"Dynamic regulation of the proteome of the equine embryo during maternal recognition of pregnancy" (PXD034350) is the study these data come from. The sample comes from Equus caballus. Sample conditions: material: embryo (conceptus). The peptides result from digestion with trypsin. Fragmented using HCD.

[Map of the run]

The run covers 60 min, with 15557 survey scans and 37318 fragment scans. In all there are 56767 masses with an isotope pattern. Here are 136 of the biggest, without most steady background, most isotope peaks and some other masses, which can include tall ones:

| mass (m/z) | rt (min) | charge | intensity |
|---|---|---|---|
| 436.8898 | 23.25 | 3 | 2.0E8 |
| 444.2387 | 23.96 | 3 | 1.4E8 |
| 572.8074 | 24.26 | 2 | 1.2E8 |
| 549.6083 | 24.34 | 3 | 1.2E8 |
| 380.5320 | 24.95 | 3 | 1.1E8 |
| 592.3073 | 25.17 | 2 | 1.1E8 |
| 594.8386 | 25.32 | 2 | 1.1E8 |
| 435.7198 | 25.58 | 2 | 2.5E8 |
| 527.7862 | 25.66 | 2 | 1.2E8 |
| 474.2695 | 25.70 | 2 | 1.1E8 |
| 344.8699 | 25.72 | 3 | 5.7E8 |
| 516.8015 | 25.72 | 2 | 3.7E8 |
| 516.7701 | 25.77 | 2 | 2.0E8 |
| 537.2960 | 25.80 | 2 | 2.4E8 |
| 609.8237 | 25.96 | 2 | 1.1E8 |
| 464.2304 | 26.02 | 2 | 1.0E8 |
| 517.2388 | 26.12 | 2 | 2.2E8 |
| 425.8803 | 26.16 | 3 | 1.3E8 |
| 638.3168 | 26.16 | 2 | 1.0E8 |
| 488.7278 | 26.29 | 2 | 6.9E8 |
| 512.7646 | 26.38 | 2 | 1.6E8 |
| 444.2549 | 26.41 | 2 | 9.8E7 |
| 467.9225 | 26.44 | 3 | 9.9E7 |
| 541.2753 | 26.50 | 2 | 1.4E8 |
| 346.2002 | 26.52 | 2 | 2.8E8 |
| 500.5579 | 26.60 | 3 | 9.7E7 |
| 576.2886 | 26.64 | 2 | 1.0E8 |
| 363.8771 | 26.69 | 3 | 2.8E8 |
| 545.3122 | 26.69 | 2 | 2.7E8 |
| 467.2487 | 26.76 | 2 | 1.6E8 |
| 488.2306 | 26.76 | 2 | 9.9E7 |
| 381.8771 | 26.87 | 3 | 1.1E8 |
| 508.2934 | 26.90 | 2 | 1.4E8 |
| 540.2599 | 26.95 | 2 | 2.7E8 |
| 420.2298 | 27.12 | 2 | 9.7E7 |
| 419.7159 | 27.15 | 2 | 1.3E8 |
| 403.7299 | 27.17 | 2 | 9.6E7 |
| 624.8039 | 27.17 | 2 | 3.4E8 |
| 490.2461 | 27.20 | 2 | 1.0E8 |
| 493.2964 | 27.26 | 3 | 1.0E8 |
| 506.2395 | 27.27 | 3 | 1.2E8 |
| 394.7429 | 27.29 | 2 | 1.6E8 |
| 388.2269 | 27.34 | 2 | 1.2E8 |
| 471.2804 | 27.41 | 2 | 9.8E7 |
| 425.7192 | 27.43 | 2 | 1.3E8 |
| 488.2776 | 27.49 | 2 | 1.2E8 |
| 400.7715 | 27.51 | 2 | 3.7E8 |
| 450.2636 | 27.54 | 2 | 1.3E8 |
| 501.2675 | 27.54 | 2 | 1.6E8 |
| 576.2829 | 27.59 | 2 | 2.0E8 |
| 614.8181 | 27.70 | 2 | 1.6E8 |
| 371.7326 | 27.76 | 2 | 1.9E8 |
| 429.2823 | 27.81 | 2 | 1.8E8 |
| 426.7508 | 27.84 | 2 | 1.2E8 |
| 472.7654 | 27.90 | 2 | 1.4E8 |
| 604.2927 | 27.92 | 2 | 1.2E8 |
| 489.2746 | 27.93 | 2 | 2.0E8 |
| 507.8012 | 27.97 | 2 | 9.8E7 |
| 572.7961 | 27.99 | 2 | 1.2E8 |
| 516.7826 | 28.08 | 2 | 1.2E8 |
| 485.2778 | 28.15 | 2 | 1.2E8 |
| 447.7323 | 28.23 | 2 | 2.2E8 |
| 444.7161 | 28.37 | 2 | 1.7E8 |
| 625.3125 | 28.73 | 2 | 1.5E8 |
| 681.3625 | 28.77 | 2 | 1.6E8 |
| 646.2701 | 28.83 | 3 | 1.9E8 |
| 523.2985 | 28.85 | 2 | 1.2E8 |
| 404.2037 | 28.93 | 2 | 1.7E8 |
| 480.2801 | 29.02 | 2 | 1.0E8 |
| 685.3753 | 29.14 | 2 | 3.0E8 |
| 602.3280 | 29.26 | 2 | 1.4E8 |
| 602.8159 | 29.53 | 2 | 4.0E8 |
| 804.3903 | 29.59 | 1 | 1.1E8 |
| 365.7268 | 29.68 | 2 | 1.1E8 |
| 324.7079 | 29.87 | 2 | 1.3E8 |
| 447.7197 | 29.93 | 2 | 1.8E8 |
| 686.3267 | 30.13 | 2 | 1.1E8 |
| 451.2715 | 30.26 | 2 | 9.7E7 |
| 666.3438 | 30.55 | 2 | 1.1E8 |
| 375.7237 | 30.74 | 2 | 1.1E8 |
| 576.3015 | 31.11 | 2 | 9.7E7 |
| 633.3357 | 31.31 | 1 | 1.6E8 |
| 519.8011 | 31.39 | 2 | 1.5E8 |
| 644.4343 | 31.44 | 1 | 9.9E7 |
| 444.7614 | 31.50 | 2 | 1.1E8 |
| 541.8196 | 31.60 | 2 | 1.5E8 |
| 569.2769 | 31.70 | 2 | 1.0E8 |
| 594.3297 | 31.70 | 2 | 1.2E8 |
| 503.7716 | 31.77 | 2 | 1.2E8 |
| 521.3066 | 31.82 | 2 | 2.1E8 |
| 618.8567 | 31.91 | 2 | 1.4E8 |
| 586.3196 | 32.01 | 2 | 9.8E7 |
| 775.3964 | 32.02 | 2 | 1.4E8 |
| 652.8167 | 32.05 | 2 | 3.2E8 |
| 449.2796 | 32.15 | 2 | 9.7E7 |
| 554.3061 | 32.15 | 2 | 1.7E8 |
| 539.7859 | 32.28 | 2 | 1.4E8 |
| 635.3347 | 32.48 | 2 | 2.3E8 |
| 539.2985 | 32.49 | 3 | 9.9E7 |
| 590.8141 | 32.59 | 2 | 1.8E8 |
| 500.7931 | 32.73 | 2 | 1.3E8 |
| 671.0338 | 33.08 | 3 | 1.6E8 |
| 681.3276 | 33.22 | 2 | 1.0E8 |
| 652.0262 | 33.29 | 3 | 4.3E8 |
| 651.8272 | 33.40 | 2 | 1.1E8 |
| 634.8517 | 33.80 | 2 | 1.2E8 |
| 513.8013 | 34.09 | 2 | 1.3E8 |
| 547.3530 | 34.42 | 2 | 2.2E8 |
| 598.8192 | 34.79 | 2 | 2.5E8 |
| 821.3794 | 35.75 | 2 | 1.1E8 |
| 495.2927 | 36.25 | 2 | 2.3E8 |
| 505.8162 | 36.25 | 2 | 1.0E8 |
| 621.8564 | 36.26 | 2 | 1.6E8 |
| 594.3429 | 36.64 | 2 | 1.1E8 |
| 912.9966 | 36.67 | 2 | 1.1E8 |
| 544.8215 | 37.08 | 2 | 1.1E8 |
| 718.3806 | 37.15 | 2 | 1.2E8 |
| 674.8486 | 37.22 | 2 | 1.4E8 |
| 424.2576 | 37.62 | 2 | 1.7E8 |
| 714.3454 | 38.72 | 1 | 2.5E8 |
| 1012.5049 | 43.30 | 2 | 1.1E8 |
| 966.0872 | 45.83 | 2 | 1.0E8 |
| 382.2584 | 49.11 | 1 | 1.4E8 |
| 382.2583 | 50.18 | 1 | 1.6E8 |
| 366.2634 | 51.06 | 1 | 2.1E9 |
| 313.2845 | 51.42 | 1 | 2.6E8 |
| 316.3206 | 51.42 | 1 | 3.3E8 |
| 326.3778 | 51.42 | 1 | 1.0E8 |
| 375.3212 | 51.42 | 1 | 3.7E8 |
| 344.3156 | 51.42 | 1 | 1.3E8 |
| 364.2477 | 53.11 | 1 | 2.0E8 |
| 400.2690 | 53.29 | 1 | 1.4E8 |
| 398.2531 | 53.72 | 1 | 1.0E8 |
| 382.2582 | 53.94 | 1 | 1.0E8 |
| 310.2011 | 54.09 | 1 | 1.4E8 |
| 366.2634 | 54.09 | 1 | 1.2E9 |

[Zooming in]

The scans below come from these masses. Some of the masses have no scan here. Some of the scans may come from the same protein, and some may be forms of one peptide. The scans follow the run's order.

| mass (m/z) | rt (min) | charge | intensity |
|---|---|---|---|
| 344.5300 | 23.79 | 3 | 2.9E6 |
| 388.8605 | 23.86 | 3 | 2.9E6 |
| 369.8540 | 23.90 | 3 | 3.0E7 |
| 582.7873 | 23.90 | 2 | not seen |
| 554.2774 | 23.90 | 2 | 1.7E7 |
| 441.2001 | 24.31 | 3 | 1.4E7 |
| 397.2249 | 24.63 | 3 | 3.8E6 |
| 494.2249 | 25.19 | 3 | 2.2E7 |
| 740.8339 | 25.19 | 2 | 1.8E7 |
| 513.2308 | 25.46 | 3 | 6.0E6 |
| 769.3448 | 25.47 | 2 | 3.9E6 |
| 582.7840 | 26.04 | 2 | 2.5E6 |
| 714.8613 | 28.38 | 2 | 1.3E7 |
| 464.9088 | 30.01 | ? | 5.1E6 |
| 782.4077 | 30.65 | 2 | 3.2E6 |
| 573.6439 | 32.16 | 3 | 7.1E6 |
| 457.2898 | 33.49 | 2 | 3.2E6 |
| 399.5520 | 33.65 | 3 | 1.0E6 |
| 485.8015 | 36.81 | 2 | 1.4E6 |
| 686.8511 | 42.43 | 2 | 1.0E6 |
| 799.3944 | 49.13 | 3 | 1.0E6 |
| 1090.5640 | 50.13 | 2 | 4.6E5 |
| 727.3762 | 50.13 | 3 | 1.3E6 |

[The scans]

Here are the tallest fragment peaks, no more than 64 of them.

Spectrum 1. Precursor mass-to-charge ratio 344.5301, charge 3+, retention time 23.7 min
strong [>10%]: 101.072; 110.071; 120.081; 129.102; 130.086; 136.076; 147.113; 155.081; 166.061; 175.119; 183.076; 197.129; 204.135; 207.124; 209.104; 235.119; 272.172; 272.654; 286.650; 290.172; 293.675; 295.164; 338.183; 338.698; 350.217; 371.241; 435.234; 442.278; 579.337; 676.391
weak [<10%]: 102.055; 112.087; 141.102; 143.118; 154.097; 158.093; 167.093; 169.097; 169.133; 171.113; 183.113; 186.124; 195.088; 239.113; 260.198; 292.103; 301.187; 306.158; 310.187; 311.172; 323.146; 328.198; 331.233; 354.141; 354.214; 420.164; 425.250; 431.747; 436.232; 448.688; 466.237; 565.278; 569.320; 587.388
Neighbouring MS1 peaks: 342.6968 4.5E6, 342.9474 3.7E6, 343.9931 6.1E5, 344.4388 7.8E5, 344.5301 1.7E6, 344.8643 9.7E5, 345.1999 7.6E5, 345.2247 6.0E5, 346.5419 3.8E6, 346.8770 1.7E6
Peaks accounted for: 175.119: y1, 371.241: y3, 186.124: y3(2+), 442.278: y4, 579.337: y5, 290.172: y5(2+), 676.391: y6, 338.698: y6(2+), 158.093: y1-17, 354.214: y3-17, 425.250: y4-17, 183.076: b2-17, 239.113: b3-18, 338.183: b4-18, 435.234: b5-18, 286.650: b6-18(2+), 101.072: a1, 141.102: internal-AP-28, 169.097: internal-AP, 169.133: internal-VP-28, 197.129: internal-VP, 207.124: internal-PH-28, 209.104: internal-HA, 235.119: internal-PH, 306.158: internal-PHA, 110.071: Imm-H, 112.087: Imm-R-17
Match: QAGVPHAPVR (0.99)

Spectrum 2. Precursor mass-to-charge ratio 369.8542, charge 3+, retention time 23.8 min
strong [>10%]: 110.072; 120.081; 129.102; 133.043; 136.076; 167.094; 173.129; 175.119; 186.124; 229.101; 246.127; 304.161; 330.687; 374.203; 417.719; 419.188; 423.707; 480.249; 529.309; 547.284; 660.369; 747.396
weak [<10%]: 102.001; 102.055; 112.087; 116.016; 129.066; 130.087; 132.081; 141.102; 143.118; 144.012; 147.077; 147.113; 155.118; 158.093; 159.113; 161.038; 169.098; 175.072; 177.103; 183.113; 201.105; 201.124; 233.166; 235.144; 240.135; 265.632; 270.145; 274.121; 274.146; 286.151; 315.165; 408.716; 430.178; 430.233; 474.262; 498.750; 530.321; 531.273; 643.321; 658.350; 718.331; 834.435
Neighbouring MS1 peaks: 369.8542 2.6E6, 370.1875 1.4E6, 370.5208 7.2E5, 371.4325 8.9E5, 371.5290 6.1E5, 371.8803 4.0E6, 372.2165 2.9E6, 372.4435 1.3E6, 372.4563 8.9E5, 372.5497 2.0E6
Peaks accounted for: 175.119: y1, 304.161: y2, 419.188: y3, 547.284: y4, 274.146: y4(2+), 660.369: y5, 330.687: y5(2+), 747.396: y6, 374.203: y6(2+), 834.435: y7, 417.719: y7(2+), 474.262: y8(2+), 274.121: b2, 158.093: y1-17, 286.151: y2-18, 265.632: y4-17(2+), 408.716: y7-18(2+), 430.178: b4-18, 133.043: a1, 246.127: a2, 147.077: internal-SS-28, 173.129: internal-LS-28, 175.072: internal-SS, 183.113: internal-LS-18, 201.124: internal-LS, 102.055: Imm-E, 112.087: Imm-R-17
Match: C(+57.02)LSSLKDER (0.99)

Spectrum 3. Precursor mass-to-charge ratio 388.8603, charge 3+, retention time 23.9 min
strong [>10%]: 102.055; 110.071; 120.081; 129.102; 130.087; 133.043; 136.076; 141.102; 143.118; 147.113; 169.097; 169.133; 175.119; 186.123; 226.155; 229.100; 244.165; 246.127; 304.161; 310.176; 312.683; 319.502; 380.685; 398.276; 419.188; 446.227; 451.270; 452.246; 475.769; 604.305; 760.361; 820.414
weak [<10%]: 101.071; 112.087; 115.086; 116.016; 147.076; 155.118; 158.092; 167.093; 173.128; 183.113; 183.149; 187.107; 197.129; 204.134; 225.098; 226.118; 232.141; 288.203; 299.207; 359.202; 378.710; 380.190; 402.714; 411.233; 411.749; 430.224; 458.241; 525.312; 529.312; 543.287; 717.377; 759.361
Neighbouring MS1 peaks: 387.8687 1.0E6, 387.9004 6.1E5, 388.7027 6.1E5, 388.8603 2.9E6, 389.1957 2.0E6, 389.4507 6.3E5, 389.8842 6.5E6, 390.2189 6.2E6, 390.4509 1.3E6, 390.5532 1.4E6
Compared with scan 2, the neutral mass is about 57.02 Da heavier. Shared peaks include that scan's y1, y2 and y3. Moved by the same mass, divided by the ion's charge: scan 2's y4 to 604.305, y5(2+) to 359.202, y6(2+) to 402.714, y7(2+) to 446.227.
Peaks accounted for: 175.119: y1, 304.161: y2, 419.188: y3, 604.305: y4, 359.202: y5(2+), 402.714: y6(2+), 446.227: y7(2+), 158.092: y1-17, 133.043: a1, 246.127: a2, 102.055: Imm-E, 112.087: Imm-R-17
Match: C(+57.02)LSSLK(+57.02)DER (0.70) or another sequence or form (0.30)

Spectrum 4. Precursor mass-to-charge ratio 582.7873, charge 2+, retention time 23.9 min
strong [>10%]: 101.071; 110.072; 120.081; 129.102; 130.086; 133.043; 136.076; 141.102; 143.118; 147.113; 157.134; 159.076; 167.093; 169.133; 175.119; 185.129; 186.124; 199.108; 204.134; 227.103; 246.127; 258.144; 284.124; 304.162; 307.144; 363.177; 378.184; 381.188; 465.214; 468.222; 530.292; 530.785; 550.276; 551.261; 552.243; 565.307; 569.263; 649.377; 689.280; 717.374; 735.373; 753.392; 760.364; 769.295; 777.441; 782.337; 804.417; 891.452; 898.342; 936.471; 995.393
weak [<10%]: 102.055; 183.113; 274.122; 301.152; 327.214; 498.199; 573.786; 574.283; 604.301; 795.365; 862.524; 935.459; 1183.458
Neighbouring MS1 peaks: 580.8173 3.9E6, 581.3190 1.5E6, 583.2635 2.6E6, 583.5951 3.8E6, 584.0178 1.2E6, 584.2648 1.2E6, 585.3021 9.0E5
Peaks accounted for: 175.119: y1, 304.162: y2, 604.301: y4, 804.417: y6, 891.452: y7, 274.122: b2, 133.043: a1, 246.127: a2, 573.786: parent-18(2+), 102.055: Imm-E, 574.283: parent-18(2+) isotope
Match: C(+57.02)LSSLKD(+57.02)ER (0.45) or C(+57.02)LSSLK(+57.02)DER (0.20) or another sequence or form (0.35)

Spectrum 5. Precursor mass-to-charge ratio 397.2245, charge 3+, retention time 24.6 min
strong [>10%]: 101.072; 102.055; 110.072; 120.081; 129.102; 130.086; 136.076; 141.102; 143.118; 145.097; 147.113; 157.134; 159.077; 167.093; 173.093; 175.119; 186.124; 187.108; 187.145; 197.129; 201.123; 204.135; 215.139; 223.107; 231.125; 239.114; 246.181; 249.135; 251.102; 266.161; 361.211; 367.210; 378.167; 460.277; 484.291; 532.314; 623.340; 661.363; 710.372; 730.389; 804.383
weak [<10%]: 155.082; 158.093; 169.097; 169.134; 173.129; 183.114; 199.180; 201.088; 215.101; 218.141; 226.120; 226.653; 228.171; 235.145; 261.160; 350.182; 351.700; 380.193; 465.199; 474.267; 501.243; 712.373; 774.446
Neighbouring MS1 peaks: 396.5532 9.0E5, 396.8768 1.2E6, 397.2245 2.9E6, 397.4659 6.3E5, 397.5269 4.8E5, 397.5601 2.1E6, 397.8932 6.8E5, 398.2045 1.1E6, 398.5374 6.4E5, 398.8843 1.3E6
Peaks accounted for: 147.113: y1, 246.181: y2, 361.211: y3, 460.277: y4, 623.340: y5, 710.372: y6, 266.161: b2, 367.210: b3, 730.389: b6, 129.102: y1-18, 130.086: y1-17, 228.171: y2-18, 249.135: b2-17, 350.182: b3-17, 712.373: b6-18, 378.167: internal-YVD, 465.199: internal-SYVD, 110.072: Imm-H, 136.076: Imm-Y
Match: KHTLSYVDVK (0.99)

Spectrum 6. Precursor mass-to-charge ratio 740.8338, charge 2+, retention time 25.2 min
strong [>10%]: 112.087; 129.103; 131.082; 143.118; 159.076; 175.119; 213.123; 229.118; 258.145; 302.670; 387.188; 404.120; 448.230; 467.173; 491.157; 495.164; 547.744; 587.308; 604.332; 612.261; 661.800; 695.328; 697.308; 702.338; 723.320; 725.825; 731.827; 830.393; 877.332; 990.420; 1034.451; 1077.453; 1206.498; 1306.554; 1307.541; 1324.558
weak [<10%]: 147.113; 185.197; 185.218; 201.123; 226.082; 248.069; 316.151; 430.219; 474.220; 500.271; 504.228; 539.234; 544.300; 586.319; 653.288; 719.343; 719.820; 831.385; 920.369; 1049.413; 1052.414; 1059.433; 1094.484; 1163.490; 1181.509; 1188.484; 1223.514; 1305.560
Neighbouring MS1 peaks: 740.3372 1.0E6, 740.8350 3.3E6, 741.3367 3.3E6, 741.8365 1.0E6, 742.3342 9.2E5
Peaks accounted for: 175.119: y1, 604.332: y4, 504.228: y7(2+), 1094.484: y8, 547.744: y8(2+), 1223.514: y9, 612.261: y9(2+), 661.800: y10(2+), 159.076: b2, 258.145: b3, 387.188: b4, 474.220: b5, 877.332: b8, 1306.554: b11, 500.271: y3-17, 586.319: y4-18, 587.308: y4-17, 702.338: y5-17, 830.393: y6-17, 990.420: y7-17, 1077.453: y8-17, 539.234: y8-17(2+), 1206.498: y9-17, 1305.560: y10-17, 653.288: y10-17(2+), 131.082: a2, 731.827: parent-18(2+), 201.123: internal-VE-28, 229.118: internal-VE, 248.069: internal-SC(+57.02), 316.151: internal-VES, 430.219: internal-SWR, 491.157: internal-SC(+57.02)QD, 112.087: Imm-R-17
Match: SAVESC(+57.02)QDSWRR (0.99)

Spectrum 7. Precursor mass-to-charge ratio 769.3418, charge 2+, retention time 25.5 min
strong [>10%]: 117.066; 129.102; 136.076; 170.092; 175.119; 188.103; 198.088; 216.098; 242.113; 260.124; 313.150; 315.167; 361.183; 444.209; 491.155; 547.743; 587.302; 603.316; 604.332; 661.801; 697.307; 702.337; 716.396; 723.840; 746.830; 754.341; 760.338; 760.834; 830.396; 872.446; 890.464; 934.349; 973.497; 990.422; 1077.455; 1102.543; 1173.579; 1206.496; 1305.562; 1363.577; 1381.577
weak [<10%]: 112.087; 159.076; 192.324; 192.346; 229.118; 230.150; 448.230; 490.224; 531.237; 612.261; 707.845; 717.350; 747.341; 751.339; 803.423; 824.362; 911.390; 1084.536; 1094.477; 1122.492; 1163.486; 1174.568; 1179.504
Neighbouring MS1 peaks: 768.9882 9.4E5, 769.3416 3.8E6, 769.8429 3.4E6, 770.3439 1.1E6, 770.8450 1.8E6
Compared with scan 6, this peptide measures about 57.02 Da heavier. Recurring here: scan 6's y1, y4, y8, y8(2+), y9(2+) and y10(2+). Moved by the same mass: scan 6's b2 to 216.098, b3 to 315.167, b4 to 444.209, b5 to 531.237, b8 to 934.349.
Peaks accounted for: 175.119: y1, 604.332: y4, 1094.477: y8, 547.743: y8(2+), 612.261: y9(2+), 661.801: y10(2+), 697.307: y11(2+), 216.098: b2, 315.167: b3, 444.209: b4, 531.237: b5, 934.349: b8, 1363.577: b11, 587.302: y4-17, 702.337: y5-17, 830.396: y6-17, 990.422: y7-17, 1077.455: y8-17, 1206.496: y9-17, 1305.562: y10-17, 198.088: b2-18, 117.066: a1, 188.103: a2, 760.338: parent-18(2+), 760.834: parent-17(2+), 229.118: internal-VE, 491.155: internal-SC(+57.02)QD, 112.087: Imm-R-17
Match: (+57.02)-SAVESC(+57.02)QDSWRR (0.90)

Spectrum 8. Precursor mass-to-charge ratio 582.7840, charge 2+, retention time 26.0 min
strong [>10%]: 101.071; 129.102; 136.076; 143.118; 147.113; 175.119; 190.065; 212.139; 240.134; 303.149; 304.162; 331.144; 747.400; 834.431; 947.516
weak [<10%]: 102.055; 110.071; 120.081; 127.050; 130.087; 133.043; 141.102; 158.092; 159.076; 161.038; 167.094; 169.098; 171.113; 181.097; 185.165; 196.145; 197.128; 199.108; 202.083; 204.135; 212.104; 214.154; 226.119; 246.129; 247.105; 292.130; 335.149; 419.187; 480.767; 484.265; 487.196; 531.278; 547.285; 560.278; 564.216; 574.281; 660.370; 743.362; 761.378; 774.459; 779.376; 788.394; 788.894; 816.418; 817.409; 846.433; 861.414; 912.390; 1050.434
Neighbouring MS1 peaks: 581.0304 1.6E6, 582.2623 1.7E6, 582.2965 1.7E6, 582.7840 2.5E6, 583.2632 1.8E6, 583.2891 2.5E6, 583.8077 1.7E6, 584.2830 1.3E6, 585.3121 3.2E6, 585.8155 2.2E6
Compared with scan 2, this peptide measures about 57.01 Da heavier. Shared peaks include scan 2's y1, y2, y3, y4, y5, y6 and y7.
Peaks accounted for: 175.119: y1, 304.162: y2, 419.187: y3, 547.285: y4, 660.370: y5, 747.400: y6, 834.431: y7, 947.516: y8, 331.144: b2, 861.414: b7, 158.092: y1-17, 816.418: y7-18, 817.409: y7-17, 487.196: b4-18, 190.065: a1, 303.149: a2, 102.055: Imm-E, 133.043: Imm-C(cam)
Match: (+57.02)-C(+57.02)LSSLKDER (0.75) or another sequence or form (0.25)

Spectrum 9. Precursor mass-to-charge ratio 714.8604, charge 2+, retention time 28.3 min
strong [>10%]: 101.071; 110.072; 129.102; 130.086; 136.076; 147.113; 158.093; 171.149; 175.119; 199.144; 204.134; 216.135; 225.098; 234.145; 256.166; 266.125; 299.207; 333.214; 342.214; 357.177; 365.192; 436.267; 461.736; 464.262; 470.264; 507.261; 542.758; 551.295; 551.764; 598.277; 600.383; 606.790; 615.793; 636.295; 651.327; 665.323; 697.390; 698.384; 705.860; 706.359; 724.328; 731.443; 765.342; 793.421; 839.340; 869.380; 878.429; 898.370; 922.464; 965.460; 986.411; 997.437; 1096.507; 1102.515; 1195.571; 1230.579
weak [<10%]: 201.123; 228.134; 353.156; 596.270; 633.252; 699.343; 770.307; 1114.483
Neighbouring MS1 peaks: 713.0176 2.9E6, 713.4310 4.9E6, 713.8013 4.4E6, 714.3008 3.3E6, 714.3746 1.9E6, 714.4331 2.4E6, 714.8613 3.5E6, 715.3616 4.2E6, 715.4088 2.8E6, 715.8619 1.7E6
Peaks accounted for: nothing assigned
Match: no peptide assigned

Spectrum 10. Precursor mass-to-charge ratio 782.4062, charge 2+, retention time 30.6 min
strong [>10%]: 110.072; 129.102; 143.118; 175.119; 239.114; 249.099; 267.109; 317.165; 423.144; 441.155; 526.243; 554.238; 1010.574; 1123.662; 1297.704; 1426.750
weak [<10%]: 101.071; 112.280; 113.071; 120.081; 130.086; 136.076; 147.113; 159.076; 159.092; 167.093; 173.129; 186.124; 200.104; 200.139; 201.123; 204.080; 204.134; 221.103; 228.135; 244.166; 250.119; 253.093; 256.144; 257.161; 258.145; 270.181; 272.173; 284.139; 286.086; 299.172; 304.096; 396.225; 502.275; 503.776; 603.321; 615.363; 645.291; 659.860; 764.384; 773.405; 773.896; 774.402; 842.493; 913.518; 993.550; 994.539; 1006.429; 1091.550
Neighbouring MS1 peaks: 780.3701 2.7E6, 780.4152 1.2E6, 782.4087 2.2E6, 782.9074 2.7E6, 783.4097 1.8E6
Peaks accounted for: nothing assigned
Match: not identified

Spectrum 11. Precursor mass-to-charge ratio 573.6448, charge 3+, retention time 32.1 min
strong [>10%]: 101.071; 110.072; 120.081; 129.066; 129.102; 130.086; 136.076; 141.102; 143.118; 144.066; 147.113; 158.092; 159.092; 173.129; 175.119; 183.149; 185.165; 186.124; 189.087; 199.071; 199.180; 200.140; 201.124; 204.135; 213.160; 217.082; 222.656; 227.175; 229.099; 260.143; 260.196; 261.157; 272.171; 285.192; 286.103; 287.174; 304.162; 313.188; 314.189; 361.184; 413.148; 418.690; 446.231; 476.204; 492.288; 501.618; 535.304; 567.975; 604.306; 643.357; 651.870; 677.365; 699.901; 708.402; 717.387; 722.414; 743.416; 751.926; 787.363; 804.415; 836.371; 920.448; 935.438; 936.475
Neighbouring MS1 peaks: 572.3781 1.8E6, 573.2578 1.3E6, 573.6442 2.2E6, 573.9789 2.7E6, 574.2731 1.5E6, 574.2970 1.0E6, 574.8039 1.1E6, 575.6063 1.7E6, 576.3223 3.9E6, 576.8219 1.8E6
Peaks accounted for: nothing assigned
Match: no confident match

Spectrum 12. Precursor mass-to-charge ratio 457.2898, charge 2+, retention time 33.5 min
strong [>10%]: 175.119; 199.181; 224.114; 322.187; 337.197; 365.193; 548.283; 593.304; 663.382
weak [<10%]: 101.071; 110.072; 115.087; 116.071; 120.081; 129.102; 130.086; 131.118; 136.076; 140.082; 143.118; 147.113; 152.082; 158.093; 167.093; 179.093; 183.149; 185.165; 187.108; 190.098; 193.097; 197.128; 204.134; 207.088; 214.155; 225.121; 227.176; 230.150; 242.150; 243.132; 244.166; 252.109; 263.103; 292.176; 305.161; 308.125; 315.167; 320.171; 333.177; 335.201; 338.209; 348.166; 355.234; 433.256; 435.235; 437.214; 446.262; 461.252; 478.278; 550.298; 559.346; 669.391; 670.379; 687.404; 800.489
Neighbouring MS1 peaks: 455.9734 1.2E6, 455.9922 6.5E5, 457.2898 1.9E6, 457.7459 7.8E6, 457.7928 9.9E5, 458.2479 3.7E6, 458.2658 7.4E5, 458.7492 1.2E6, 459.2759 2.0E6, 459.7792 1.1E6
Peaks accounted for: 147.113: y1, 204.134: y2, 333.177: y3, 446.262: y4, 559.346: y5, 687.404: y6, 800.489: y7, 227.176: b2, 355.234: b3, 129.102: y1-18, 130.086: y1-17, 187.108: y2-17, 315.167: y3-18, 669.391: y6-18, 670.379: y6-17, 335.201: y6-18(2+), 338.209: b3-17, 199.181: a2, 101.071: Imm-Q
Match: ILQLIEGK (0.99)

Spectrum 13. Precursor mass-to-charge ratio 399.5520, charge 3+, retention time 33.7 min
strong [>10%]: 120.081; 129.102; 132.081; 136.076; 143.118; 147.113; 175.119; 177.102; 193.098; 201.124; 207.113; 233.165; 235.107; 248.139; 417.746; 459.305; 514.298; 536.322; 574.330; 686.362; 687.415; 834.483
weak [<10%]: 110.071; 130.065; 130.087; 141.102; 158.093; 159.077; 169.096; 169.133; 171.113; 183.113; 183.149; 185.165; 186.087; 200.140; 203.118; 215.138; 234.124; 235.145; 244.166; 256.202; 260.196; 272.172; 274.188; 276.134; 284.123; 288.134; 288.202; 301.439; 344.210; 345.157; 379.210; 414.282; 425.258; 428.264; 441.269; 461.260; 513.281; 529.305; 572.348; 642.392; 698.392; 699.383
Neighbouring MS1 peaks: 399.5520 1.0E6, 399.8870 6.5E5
Peaks accounted for: nothing assigned
Match: unknown

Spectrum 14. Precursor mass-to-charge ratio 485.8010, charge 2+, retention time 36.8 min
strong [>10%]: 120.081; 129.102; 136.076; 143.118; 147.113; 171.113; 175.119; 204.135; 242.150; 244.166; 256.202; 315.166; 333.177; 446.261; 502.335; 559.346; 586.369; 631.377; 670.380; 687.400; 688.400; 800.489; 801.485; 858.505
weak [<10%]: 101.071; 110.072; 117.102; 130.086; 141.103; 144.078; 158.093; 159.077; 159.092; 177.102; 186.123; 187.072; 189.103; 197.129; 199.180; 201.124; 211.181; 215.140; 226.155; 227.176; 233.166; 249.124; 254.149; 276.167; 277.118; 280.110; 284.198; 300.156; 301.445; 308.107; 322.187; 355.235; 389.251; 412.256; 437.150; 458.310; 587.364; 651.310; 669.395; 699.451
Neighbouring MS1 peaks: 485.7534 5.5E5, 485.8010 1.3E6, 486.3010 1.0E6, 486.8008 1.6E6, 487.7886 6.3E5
Compared with scan 12, this peptide measures about 57.02 Da heavier. The peaks in common include scan 12's y1, y2, y3, y4, y5, y6 and y7. Shifted by that mass: that scan's b2 to 284.198, b3 to 412.256.
Peaks accounted for: 147.113: y1, 204.135: y2, 333.177: y3, 446.261: y4, 559.346: y5, 687.400: y6, 800.489: y7, 171.113: b1, 284.198: b2, 412.256: b3, 129.102: y1-18, 130.086: y1-17, 186.123: y2-18, 315.166: y3-18, 669.395: y6-18, 670.380: y6-17, 143.118: a1, 256.202: a2, 300.156: internal-IEG, 355.235: internal-LQL, 101.071: Imm-Q
Match: (+57.02)-ILQLIEGK (0.85) or another sequence or form (0.15)

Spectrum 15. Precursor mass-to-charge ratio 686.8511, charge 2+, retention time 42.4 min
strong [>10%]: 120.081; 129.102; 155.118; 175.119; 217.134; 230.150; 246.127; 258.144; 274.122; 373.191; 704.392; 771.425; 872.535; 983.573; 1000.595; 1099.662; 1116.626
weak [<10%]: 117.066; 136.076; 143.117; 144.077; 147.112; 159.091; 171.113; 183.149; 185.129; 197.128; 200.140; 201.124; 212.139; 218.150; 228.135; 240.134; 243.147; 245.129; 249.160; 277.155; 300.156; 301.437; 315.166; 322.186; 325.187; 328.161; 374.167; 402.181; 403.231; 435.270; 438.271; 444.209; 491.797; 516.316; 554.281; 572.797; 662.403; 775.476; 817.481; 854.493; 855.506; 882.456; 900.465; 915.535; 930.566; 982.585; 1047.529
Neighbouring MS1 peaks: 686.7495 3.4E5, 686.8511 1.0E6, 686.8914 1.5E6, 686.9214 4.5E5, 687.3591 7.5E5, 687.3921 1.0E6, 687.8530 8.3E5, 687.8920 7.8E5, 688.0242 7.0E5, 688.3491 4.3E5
Peaks accounted for: 147.112: y1, 218.150: y2, 771.425: y7, 900.465: y8, 1047.529: y9, 572.797: y10(2+), 129.102: y1-18, 200.140: y2-18, 315.166: y3-18, 882.456: y8-18, 201.124: a2, 120.081: Imm-F
Match: DLPFEPLEVDAK (0.90)

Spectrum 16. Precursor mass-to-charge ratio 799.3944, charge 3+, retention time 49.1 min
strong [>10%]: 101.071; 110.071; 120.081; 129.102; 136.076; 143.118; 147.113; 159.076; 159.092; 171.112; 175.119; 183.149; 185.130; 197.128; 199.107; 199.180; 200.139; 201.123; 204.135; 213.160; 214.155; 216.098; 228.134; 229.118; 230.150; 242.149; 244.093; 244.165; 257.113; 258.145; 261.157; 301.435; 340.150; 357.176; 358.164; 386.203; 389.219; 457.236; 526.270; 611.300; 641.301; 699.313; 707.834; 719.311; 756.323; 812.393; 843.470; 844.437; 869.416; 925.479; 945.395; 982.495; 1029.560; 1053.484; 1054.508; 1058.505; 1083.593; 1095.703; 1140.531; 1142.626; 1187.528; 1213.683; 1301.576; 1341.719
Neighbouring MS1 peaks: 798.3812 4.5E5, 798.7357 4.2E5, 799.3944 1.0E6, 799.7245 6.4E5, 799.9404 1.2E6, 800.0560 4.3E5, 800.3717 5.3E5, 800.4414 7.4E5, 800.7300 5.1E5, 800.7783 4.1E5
Peaks accounted for: 175.119: y1, 641.301: y4, 756.323: y5, 869.416: y6, 982.495: y7, 719.311: b6, 945.395: b8, 1058.505: b9, 1187.528: b10, 1301.576: b11, 707.834: b12(2+), 699.313: b12-17(2+), 812.393: b14-17(2+), 159.076: a2, 357.176: internal-LEN, 120.081: Imm-F
Match: DAFDRNPELENLLLDD(+57.02)FFR (0.30) or another sequence or form (0.70)

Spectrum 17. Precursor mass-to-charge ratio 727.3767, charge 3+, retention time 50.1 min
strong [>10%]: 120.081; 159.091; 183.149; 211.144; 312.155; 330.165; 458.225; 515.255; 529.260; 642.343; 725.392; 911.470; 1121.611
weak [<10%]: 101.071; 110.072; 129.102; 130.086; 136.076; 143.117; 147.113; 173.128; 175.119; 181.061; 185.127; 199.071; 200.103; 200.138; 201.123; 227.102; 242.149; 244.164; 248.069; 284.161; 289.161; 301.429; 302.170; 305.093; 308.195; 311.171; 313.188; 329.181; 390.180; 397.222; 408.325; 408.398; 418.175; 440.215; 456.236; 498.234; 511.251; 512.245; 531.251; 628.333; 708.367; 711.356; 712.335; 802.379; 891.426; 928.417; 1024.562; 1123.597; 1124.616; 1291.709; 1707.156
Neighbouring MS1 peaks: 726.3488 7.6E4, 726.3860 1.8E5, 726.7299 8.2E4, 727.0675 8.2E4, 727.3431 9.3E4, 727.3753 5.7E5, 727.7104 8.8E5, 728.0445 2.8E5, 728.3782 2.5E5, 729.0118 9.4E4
Peaks accounted for: 175.119: y1, 289.161: y2, 515.255: y4, 628.333: y5, 725.392: y6, 911.470: y7, 456.236: y7(2+), 1024.562: y8, 1121.611: y9, 1291.709: y11, 330.165: b3, 458.225: b4, 529.260: b5, 642.343: b6, 802.379: b7, 498.234: y4-17, 708.367: y6-17, 199.071: b2-18, 312.155: b3-18, 440.215: b4-18, 511.251: b5-18, 928.417: b9-18, 302.170: a3, 173.128: internal-SL-28, 183.149: internal-LP-28, 185.127: internal-AL, 200.103: internal-QA, 201.123: internal-SL, 211.144: internal-LP, 227.102: internal-PE, 242.149: internal-LQ, 248.069: internal-C(+57.02)S, 305.093: internal-C(+57.02)SG, 308.195: internal-PLP, 311.171: internal-SLQ-18, 313.188: internal-LQA, 329.181: internal-SLQ, 397.222: internal-PLW, 418.175: internal-LC(+57.02)SG, 101.071: Imm-Q, 159.091: Imm-W
Match: (+42.01)-SSLQALC(+57.02)SGLPLWPLPENR (0.99)

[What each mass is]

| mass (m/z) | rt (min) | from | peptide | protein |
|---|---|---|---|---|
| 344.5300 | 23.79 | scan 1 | QAGVPHAPVR | UROC1 |
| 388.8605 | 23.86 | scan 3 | C(+57.02)LSSLK(+57.02)DER (uncertain) | PGD, if the peptide is right |
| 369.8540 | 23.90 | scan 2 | C(+57.02)LSSLKDER | PGD |
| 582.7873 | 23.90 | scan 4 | C(+57.02)LSSLKD(+57.02)ER (only a guess) | PGD, if the peptide is right |
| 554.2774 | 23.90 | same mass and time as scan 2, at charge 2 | C(+57.02)LSSLKDER | PGD |
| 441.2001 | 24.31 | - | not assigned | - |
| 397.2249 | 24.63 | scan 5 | KHTLSYVDVK | SDHA |
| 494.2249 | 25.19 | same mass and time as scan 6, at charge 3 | SAVESC(+57.02)QDSWRR | PGD |
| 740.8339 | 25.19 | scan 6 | SAVESC(+57.02)QDSWRR | PGD |
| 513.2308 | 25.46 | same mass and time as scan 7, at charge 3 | (+57.02)-SAVESC(+57.02)QDSWRR | PGD |
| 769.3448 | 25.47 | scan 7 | (+57.02)-SAVESC(+57.02)QDSWRR | PGD |
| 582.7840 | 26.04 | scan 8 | (+57.02)-C(+57.02)LSSLKDER (uncertain) | PGD, if the peptide is right |
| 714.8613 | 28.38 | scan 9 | not assigned | - |
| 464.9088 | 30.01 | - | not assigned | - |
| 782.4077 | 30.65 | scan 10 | not assigned | - |
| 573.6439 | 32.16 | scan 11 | not assigned | - |
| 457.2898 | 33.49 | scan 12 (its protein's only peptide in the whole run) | ILQLIEGK | BPNT1 (rests on one peptide) |
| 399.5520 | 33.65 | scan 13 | not assigned | - |
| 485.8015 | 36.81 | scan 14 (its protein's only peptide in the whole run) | (+57.02)-ILQLIEGK | BPNT1 (rests on one peptide) |
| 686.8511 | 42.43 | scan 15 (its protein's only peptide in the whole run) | DLPFEPLEVDAK | MRPL39 (rests on one peptide) |
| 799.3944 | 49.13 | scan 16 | DAFDRNPELENLLLDD(+57.02)FFR (only a guess) | PGD, if the peptide is right |
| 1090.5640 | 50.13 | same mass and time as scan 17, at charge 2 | (+42.01)-SSLQALC(+57.02)SGLPLWPLPENR | UROC1 |
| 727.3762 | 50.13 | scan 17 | (+42.01)-SSLQALC(+57.02)SGLPLWPLPENR | UROC1 |

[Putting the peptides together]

- Scans 1 and 17: 2 peptides of Urocanate hydratase (UROC1, A0A9L0R887). These scans cover residues 2-20 and 23-32 of its 676 residues.
- Scans 2, 6 and 7: 2 peptides of 6-phosphogluconate dehydrogenase, decarboxylating (PGD, A0A9L0TPP8). These scans cover residues 346-354 and 454-465 of its 540 residues. Scans 3, 4, 8 and 16 may belong here too.